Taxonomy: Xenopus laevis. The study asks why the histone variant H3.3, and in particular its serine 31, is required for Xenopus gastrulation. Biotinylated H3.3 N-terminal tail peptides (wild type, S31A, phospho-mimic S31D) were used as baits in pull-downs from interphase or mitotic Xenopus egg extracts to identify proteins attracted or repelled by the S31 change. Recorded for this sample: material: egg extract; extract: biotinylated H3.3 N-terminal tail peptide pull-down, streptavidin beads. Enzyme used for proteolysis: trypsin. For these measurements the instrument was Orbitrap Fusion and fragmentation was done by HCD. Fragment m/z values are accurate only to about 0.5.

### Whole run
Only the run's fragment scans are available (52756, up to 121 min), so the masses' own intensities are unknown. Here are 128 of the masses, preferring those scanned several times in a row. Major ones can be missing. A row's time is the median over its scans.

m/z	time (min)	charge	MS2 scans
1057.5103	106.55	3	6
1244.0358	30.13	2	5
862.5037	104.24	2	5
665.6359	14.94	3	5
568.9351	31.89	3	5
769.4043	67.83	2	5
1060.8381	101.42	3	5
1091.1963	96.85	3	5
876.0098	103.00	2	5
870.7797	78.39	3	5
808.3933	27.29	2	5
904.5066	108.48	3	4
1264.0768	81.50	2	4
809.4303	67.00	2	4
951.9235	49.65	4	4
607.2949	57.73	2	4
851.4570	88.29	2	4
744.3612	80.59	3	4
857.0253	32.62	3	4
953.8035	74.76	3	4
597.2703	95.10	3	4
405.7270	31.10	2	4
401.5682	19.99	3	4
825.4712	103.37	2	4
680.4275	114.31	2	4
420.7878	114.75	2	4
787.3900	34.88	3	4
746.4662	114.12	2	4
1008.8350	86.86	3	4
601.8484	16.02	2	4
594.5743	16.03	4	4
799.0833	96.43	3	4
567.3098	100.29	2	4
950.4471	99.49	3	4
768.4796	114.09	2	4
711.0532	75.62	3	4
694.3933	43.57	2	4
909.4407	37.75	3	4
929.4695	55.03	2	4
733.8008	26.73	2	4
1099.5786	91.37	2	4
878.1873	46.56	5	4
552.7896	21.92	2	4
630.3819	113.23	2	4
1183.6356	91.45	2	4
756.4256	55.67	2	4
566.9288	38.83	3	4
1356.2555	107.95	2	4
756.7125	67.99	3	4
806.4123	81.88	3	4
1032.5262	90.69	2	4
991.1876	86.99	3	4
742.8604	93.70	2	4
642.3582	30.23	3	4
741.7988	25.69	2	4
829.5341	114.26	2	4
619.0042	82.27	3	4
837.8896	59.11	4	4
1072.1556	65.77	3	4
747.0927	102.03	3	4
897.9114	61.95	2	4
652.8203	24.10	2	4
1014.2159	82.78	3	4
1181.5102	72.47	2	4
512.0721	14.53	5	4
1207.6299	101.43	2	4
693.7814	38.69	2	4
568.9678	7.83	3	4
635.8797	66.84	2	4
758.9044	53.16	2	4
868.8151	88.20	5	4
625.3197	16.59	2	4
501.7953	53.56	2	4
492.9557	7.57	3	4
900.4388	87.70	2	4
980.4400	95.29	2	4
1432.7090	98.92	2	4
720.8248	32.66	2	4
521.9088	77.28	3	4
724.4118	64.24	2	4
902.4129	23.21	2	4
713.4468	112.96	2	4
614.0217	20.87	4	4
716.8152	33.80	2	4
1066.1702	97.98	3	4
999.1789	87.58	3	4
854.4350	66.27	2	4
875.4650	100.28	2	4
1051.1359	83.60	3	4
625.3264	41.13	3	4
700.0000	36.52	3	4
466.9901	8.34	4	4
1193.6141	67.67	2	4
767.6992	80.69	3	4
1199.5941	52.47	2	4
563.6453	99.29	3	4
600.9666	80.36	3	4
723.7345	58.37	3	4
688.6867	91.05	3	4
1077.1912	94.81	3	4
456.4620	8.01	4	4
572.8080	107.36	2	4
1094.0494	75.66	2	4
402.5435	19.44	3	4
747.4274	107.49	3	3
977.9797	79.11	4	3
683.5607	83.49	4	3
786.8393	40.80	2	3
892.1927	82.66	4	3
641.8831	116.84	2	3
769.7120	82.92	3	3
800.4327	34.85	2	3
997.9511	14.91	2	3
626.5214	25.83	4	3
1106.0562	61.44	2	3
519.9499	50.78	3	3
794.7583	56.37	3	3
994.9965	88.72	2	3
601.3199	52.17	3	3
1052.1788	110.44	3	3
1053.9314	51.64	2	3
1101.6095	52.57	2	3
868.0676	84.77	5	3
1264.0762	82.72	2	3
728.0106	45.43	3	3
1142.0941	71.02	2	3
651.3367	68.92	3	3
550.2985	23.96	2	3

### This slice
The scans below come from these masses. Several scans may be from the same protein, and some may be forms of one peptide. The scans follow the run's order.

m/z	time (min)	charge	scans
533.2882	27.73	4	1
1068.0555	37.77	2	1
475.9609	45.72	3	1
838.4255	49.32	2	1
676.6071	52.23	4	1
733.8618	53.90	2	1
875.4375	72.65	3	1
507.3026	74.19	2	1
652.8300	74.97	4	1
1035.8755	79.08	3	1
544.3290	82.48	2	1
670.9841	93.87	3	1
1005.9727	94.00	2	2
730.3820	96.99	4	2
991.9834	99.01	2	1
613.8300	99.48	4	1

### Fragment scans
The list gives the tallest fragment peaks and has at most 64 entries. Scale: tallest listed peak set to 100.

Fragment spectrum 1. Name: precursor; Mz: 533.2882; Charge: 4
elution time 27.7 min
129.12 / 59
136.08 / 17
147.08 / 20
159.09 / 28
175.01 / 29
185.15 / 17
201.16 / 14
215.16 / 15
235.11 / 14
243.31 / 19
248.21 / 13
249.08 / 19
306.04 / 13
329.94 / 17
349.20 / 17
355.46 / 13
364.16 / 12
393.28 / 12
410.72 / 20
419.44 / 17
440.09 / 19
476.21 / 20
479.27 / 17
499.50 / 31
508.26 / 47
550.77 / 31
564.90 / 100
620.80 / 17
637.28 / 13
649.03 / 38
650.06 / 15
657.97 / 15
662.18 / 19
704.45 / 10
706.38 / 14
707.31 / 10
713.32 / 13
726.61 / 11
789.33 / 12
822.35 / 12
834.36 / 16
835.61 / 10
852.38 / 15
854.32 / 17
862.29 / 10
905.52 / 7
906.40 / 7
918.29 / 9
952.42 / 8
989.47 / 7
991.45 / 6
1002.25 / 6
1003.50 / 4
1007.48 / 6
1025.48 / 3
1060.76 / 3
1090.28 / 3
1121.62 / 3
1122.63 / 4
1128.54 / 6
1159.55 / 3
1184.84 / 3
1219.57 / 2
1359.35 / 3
Ion assignments:
y1-H2O 129.12
y1 147.08
y3++ 175.01
y2 248.21
y3 349.20
b7++ 393.28
b13+++ 476.21
b9-H2O++ 499.50
b9++ 508.26
b10++ 564.90
b12++ 649.03
b18+++ 662.18
b13-H2O++ 704.45
b13++ 713.32
y7 834.36
y8 905.52
y9 1002.25
b10 1128.54
Sequences that fit:
- HGLHALRETLPAEQDLTTK	high

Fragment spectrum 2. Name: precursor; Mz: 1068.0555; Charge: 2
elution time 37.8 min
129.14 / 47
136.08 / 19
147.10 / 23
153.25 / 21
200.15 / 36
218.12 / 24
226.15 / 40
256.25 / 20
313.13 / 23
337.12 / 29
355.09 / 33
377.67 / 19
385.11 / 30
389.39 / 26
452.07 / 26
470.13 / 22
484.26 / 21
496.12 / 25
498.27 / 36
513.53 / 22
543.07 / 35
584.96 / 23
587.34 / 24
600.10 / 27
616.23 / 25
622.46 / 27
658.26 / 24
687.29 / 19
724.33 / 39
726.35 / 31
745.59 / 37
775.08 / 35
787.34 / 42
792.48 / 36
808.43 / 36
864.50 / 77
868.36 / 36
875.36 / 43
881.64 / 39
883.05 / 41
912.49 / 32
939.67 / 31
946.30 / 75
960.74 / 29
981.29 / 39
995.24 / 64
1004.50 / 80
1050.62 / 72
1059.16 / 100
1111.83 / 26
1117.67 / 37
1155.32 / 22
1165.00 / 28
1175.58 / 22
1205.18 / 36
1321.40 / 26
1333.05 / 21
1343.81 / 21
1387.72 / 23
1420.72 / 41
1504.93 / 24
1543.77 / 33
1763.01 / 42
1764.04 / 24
Ion assignments: none
Sequences that fit: unknown

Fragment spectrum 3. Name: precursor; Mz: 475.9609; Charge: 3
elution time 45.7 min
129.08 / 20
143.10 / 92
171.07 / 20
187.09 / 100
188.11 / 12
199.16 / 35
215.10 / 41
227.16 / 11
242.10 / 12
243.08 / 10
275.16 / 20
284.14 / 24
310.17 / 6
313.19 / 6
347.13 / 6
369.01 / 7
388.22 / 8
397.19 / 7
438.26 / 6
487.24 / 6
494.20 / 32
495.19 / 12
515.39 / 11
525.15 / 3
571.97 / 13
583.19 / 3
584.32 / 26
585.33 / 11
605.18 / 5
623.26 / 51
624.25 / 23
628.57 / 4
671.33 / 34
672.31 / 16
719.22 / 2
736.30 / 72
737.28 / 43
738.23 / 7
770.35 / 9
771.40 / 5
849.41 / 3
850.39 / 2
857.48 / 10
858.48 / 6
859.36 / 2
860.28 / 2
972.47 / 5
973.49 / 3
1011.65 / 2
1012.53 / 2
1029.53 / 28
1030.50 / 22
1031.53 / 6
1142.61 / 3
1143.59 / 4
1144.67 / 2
Ion assignments:
y1-H2O 129.08
a2 143.10
b2 171.07
b4++ 199.16
y2 275.16
b3 284.14
y3 388.22
b4 397.19
y10++ 515.39
y11++ 571.97
y5 584.32
y5 13C 585.33
y12++ 628.57
y6 671.33
y6 13C 672.31
y7 770.35
y7 13C 771.40
y8 857.48
y8 13C 858.48
y9 972.47
y9 13C 973.49
y10 1029.53
y10 13C 1030.50
y11 1142.61
Sequences that fit:
- GIILGDSVSPVIKK	high

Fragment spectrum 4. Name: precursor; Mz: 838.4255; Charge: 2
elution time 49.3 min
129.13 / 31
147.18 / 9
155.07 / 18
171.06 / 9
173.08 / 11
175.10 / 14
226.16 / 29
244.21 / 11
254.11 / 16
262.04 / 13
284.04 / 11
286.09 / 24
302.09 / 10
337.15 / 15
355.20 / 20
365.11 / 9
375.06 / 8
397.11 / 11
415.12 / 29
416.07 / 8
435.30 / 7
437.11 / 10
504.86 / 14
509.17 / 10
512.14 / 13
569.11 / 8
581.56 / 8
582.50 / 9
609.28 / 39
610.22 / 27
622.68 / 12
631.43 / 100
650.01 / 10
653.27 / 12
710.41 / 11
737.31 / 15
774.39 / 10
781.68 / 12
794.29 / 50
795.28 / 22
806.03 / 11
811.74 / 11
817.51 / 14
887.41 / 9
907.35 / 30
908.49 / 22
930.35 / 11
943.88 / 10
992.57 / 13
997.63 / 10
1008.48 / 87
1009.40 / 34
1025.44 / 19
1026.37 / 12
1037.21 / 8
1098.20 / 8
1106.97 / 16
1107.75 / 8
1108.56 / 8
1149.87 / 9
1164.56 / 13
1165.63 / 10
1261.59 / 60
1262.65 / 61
Ion assignments:
b2 171.06
y1 175.10
y2 262.04
b3 286.09
y3 375.06
b4-H2O 397.11
b4 415.12
b4 13C 416.07
y9++ 504.86
b5 or y4 512.14
b6 569.11
y5 609.28
y12++ 631.43
y6 737.31
y7 794.29
y7 13C 795.28
y8 907.35
y8 13C 908.49
y9 1008.48
y9 13C 1009.40
y11 1164.56
y11 13C 1165.63
y12 1261.59
Sequences that fit:
- (+42.01)-AGDEPGVTLGQPHLSR	high

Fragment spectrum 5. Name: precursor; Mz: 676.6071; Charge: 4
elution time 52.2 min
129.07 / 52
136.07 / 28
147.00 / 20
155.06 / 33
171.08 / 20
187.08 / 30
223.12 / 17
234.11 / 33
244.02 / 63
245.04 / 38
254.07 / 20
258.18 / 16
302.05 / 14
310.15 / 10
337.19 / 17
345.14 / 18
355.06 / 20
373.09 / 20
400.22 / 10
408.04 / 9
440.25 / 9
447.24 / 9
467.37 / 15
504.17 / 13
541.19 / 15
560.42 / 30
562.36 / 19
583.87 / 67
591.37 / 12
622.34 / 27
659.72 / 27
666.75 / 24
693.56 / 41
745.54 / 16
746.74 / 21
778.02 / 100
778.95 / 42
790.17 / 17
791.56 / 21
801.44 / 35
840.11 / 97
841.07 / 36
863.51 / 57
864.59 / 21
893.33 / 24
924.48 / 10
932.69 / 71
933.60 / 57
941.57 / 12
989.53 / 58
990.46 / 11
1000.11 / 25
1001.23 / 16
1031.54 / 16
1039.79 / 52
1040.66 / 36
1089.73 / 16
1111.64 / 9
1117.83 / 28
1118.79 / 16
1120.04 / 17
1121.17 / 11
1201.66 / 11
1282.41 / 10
Ion assignments:
b2 129.07
y1 147.00
b4++ 187.08
y2 234.11
b3 244.02
a4 345.14
b4-H2O 355.06
b4 373.09
y4 447.24
y5 or y15+++ 560.42
y18+++ 659.72
y19+++ 693.56
y21+++ 745.54
y22+++ 778.02
y14++ 791.56
y15++ 840.11
b17-H2O++ 863.51
y17++ 932.69
y18++ 989.53
y19++ 1039.79
y21++ 1117.83
b22-H2O++ 1120.04
Sequences that fit:
- AGDEPGVTLGQPHLSRQDLATLNVSK	high

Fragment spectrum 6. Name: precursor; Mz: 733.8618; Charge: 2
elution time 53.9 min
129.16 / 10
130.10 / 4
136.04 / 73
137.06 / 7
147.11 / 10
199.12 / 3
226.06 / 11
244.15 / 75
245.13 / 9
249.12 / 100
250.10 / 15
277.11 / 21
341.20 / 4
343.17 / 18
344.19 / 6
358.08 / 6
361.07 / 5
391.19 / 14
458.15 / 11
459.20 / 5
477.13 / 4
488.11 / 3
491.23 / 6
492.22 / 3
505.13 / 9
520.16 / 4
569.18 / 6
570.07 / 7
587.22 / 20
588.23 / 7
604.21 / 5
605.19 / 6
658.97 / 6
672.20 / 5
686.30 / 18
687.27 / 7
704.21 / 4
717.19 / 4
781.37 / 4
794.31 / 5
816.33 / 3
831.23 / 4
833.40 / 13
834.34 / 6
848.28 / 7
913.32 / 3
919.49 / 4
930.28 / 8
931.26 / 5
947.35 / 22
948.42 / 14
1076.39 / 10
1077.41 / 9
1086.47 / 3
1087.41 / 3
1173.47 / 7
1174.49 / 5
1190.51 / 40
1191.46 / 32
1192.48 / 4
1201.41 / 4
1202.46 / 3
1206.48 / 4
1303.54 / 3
Ion assignments:
y1-H2O 129.16
y1 147.11
y2-H2O 226.06
y2 244.15
a2 249.12
b2 277.11
y3 343.17
b3 391.19
y4 458.15
y4 13C 459.20
b4 520.16
y5-H2O 569.18
y5 587.22
y5 13C 588.23
y6 686.30
y6 13C 687.27
b6 781.37
y7-NH3 816.33
y7 833.40
y7 13C 834.34
y8 947.35
y8 13C 948.42
y9 1076.39
y9 13C 1077.41
y10-NH3 1173.47
y10-NH3 13C 1174.49
y10 1190.51
y10 13C 1191.46
b10-NH3 1206.48
Sequences that fit:
- YINENFVEDVPK	high

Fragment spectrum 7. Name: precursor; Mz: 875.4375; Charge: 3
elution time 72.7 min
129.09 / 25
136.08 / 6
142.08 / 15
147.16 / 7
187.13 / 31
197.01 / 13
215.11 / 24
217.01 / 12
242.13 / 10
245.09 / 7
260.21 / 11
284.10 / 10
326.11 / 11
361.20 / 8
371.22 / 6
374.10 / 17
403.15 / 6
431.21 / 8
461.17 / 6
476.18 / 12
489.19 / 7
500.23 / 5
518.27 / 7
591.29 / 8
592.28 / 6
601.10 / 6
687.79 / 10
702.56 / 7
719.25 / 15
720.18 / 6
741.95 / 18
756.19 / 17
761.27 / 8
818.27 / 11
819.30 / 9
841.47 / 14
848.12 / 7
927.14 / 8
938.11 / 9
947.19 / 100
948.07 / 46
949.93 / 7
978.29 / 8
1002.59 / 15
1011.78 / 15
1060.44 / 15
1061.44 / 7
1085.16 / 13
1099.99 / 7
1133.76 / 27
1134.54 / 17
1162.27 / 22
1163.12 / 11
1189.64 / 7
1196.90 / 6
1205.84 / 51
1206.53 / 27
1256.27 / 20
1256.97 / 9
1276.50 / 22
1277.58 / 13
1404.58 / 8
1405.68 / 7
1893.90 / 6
Ion assignments:
y1-H2O 129.09
immonium Y 136.08
y1 147.16
a2 187.13
b2-H2O 197.01
b2 215.11
y2-H2O 242.13
y2 260.21
b3-H2O 284.10
y3-H2O 371.22
y4 476.18
y5 591.29
y6 719.25
y6 13C 720.18
y19+++ 756.19
y7 818.27
y16-H2O++ 938.11
y16++ or y8 947.19
y17-H2O++ 1002.59
y17++ 1011.78
y9 1060.44
y9 13C 1061.44
y18++ 1085.16
y19++ 1133.76
y20++ 1162.27
y10 1189.64
y21++ 1205.84
y22++ 1256.27
y11 1276.50
y11 13C 1277.58
y12 1404.58
y12 13C 1405.68
Sequences that fit:
- ITSGPFEPDLYKSELEVQDSELK	high

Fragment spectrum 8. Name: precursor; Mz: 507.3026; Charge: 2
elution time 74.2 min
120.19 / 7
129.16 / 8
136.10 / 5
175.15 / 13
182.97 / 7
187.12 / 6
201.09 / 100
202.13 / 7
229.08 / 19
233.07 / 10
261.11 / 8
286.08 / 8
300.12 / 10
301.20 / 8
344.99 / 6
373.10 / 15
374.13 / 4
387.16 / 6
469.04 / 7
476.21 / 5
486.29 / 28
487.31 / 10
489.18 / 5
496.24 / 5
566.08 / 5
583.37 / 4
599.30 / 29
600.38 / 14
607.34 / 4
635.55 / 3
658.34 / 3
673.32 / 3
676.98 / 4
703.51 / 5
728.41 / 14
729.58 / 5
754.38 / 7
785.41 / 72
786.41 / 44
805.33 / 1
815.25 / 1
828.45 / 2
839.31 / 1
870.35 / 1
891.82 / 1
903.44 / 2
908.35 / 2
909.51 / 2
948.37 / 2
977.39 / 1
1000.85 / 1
Ion assignments:
y1 175.15
a2 201.09
b2 229.08
b3 286.08
y5++ 300.12
y3 373.10
y3 13C 374.13
a4 387.16
y4 486.29
y4 13C 487.31
y5 599.30
y5 13C 600.38
y6 728.41
y6 13C 729.58
y7 785.41
y7 13C 786.41
Sequences that fit:
- DLGEILVVR	high

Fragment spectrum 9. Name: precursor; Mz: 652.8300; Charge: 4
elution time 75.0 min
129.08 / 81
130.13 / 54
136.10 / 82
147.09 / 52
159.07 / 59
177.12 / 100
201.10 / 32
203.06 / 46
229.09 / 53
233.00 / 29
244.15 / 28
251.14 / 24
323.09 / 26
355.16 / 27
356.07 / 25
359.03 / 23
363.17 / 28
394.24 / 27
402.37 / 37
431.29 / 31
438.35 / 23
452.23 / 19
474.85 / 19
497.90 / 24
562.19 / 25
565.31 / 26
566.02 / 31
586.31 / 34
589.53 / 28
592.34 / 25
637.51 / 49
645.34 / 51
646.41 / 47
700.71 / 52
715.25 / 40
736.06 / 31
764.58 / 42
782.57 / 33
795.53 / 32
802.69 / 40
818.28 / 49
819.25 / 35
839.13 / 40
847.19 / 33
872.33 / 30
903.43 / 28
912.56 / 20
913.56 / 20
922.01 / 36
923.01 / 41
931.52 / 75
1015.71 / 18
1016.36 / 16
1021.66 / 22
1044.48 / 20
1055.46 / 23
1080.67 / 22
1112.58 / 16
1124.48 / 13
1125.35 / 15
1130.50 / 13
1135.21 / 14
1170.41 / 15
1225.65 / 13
Ion assignments: none
Sequences that fit: unknown

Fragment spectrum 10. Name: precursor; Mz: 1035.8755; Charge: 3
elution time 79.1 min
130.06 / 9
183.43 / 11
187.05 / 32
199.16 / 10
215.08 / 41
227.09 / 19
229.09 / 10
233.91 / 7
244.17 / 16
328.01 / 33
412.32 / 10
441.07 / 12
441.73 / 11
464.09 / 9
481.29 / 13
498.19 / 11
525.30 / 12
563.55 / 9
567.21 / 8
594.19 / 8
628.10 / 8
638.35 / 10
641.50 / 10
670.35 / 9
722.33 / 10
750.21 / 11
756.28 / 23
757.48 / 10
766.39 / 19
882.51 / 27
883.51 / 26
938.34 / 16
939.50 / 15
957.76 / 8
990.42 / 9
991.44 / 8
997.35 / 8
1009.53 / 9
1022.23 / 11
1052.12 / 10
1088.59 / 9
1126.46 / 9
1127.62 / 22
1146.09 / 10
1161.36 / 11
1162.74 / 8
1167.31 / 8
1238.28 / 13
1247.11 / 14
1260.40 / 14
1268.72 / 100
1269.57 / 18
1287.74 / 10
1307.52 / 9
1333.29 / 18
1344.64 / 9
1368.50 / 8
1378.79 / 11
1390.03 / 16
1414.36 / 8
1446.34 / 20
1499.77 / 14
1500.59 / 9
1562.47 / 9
Ion assignments:
y1-NH3 130.06
a2 187.05
b2 215.08
y2-NH3 229.09
b3 328.01
b4 441.07
y7++ 441.73
y11++ 670.35
y7 882.51
b19++ 990.42
y9 1126.46
y20++ 1127.62
b22++ 1161.36
y23++ 1268.72
y24++ 1333.29
y25++ 1390.03
y26++ 1446.34
y13 1499.77
y13 13C 1500.59
Sequences that fit:
- TIILEPGKEILQGDVGCNVEDPYKTFVK	fairly high

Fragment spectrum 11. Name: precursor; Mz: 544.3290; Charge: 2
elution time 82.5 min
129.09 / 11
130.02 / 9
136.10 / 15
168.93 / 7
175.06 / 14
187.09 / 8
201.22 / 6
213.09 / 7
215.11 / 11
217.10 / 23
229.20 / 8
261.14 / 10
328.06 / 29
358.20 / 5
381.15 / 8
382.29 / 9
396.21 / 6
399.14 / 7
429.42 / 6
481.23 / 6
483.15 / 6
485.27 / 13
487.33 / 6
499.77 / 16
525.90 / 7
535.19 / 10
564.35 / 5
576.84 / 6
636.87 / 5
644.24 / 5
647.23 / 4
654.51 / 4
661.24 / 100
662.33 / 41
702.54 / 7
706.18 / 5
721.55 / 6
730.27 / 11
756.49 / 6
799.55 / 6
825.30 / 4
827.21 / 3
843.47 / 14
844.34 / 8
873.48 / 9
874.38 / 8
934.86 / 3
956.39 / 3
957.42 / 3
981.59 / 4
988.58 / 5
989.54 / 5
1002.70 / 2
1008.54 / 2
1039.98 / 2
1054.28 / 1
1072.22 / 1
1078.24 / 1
Ion assignments:
immonium Y 136.10
y1 175.06
a2 187.09
b2 215.11
b3 328.06
precursor-H2O++ 535.19
y4 564.35
y5-NH3 644.24
y5 661.24
y5 13C 662.33
y7 873.48
y8 988.58
Sequences that fit:
- VDLVPYLLR	high

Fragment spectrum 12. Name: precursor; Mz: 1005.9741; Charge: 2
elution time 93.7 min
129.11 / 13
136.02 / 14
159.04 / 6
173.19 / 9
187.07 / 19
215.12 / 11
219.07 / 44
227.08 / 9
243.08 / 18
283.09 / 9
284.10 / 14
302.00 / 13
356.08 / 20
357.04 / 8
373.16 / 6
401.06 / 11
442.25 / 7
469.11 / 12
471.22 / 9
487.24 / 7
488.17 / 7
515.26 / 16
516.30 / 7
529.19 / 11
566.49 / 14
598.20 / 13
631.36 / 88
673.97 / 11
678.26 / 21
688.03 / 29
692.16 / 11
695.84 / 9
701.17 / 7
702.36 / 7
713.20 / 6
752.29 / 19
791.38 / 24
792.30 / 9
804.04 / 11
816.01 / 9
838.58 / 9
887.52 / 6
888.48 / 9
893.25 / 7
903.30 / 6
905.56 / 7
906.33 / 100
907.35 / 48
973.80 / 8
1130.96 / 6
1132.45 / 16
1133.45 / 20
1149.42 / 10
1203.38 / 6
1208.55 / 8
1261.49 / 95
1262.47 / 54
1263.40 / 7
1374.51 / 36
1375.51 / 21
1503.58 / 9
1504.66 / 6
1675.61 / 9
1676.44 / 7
Ion assignments:
immonium Y 136.02
a2 187.07
b2 215.12
y2 219.07
a4 487.24
b4 515.26
b4 13C 516.30
b10++ 631.36
b5 678.26
b11++ 688.03
b12++ 752.29
b6 791.38
b6 13C 792.30
b13++ 804.04
b7 906.33
b7 13C 907.35
b9 1132.45
b10 1261.49
b10 13C 1262.47
b11 1374.51
b11 13C 1375.51
b12 1503.58
b12 13C 1504.66
b14-H2O 1675.61
b14-H2O 13C 1676.44
Sequences that fit:
- LTYHYLDPEEIECSVSI	high

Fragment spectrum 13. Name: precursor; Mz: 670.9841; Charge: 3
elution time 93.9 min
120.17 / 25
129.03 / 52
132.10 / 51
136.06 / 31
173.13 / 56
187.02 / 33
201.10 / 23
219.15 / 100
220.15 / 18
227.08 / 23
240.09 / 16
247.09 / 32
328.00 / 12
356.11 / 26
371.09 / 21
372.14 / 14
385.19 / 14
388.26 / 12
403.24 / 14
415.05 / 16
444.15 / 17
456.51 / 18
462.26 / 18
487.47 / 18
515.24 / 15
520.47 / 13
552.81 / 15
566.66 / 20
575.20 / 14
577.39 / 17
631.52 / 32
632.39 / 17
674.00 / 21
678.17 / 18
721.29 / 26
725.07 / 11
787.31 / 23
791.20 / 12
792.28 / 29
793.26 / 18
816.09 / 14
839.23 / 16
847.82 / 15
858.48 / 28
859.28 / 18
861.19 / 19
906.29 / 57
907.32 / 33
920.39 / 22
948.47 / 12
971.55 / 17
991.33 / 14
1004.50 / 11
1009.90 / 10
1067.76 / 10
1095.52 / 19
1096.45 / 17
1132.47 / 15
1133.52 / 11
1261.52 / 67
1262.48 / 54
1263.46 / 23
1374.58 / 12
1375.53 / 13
Same neutral mass as scan 12, in a different charge state and at about the same time. The peaks in common include that scan's b5, b6, b7, b9, b10, b10++, b11 and y2.
Ion assignments:
y1 132.10
immonium Y 136.06
a2 187.02
y2-H2O 201.10
y2 219.15
b4 515.24
b9++ 566.66
b10++ 631.52
b5 678.17
b6 791.20
b14++ 847.82
b7 906.29
b7 13C 907.32
b9 1132.47
b9 13C 1133.52
b10 1261.52
b10 13C 1262.48
b11 1374.58
b11 13C 1375.53
Sequences that fit:
- LTYHYLDPEEIECSVSI	high

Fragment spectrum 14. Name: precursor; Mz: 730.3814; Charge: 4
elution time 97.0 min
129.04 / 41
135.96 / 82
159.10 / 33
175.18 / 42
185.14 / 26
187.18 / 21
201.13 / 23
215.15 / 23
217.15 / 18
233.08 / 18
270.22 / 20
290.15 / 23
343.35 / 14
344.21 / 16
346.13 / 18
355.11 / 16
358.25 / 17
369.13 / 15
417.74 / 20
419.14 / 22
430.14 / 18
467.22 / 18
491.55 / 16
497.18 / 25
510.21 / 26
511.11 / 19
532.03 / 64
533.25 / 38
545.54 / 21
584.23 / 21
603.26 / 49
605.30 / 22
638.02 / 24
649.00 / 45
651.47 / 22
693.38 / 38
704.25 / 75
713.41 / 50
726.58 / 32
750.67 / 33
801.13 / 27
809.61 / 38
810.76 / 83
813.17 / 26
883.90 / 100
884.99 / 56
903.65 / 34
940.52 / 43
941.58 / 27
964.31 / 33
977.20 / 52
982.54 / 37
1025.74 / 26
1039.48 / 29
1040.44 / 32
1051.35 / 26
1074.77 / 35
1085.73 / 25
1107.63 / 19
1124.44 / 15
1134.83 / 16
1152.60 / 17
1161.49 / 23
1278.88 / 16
Ion assignments:
immonium Y 135.96
immonium W 159.10
y1 175.18
y2 290.15
y3 419.14
b3 430.14
y4 532.03
y5 603.26
y6 704.25
y14++ 810.76
y15++ 883.90
y16++ 940.52
b17++ 977.20
y18++ 1025.74
b9 1039.48
b10 1152.60
Sequences that fit:
- DKWLNPDGLIFPDRATLYVTAIEDR	high

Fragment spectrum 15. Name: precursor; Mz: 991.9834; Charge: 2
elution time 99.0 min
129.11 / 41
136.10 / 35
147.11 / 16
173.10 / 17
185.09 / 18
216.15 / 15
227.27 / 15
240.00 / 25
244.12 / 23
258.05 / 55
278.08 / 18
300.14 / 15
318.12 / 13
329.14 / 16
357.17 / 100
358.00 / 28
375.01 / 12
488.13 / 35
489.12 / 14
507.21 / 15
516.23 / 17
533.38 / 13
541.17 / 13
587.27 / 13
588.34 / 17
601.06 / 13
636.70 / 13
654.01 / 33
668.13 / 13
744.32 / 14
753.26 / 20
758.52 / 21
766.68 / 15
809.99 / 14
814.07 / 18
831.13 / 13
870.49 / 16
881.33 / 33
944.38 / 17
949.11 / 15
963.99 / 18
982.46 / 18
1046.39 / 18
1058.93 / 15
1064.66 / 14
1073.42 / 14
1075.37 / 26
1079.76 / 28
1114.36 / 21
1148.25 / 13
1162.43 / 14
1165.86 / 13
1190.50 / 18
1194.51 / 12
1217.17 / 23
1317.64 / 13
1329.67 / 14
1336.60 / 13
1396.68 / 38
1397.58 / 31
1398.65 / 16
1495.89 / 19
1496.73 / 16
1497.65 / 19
Ion assignments:
y1-H2O 129.11
y1 147.11
a2 173.10
b3-H2O 240.00
b3 258.05
y2 278.08
a4 329.14
b4 357.17
b4 13C 358.00
y3-H2O 375.01
b5 488.13
b5 13C 489.12
y4 507.21
b6 587.27
y5 654.01
y6 753.26
y14++ 814.07
y7 881.33
y9 1079.76
y10 1194.51
b13 1329.67
y12 1396.68
y12 13C 1397.58
y13 1495.89
y13 13C 1496.73
Sequences that fit:
- (+42.01)-ASGVMVSDDVVKVFNDMK	high

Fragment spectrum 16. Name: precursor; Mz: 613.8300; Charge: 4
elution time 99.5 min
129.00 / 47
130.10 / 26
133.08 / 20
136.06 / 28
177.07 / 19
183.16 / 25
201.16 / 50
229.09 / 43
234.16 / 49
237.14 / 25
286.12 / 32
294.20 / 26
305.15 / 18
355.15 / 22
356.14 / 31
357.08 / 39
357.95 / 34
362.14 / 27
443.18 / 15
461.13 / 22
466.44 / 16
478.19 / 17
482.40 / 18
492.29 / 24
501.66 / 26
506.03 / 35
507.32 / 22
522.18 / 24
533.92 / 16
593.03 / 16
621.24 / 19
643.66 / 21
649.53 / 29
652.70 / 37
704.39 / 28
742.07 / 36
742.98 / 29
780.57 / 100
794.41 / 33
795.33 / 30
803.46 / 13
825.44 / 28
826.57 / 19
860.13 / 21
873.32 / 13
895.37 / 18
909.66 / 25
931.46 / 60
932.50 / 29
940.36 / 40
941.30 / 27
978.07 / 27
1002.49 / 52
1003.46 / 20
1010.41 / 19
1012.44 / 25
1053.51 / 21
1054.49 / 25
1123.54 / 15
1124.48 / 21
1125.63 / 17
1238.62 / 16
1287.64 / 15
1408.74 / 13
Ion assignments:
y1-H2O 129.00
a2 201.16
b2 229.09
y2 234.16
y3 305.15
y4 362.14
y5-H2O 443.18
y5 461.13
y9++ 466.44
y19+++ 652.70
y21+++ 704.39
y22+++ 742.07
y23+++ 780.57
y8 794.41
y17++ 860.13
b17++ 873.32
y18++ 909.66
y9 931.46
y9 13C 932.50
y19++ 978.07
y10 1002.49
y10 13C 1003.46
b10 1053.51
Sequences that fit:
- IDLGVHVDGFIANVAHSFVVGASK	high

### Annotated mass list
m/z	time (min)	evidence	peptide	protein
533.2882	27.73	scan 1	HGLHALRETLPAEQDLTTK	a variant or close relative of psma1.L
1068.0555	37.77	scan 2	not assigned	-
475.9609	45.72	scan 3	GIILGDSVSPVIKK	alox12b.S
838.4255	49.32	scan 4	(+42.01)-AGDEPGVTLGQPHLSR	eif2s3.S
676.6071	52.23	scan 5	AGDEPGVTLGQPHLSRQDLATLNVSK	eif2s3.S
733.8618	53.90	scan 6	YINENFVEDVPK	alox12b.S
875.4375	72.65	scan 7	ITSGPFEPDLYKSELEVQDSELK	Pa2g4
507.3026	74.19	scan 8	DLGEILVVR	alox12b.S
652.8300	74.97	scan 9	not assigned	-
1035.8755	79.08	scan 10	TIILEPGKEILQGDVGCNVEDPYKTFVK	cfl1-b
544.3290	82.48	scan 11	VDLVPYLLR	dnajc13.S
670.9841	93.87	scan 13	LTYHYLDPEEIECSVSI	alox12b.S
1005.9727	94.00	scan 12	LTYHYLDPEEIECSVSI	alox12b.S
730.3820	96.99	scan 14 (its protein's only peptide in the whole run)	DKWLNPDGLIFPDRATLYVTAIEDR	prmt1-b (rests on one peptide)
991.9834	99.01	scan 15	(+42.01)-ASGVMVSDDVVKVFNDMK	cfl1-b
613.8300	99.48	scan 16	IDLGVHVDGFIANVAHSFVVGASK	Pa2g4

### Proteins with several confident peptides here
- Scans 3, 6, 8, 12 and 13: 4 peptides of Arachidonate 12-lipoxygenase, 12R type S homeolog (alox12b.S, Q5FWK8). These scans cover residues 60-68, 118-131, 617-628 and 654-670 of its 670 residues.
- Scans 4 and 5: 2 peptides of protein-synthesizing GTPase (eif2s3.S, Q7ZY57). These scans cover residues 2-27 of its 472 residues.
- Scans 7 and 16: 2 peptides of Proliferation-associated protein 2G4 (Pa2g4, Q7ZXR5). These scans cover residues 113-136 and 338-360 of its 395 residues.
- Scans 10 and 15: 2 peptides of Cofilin-1-B (cfl1-b, P45593). These scans cover residues 2-19 and 46-73 of its 168 residues.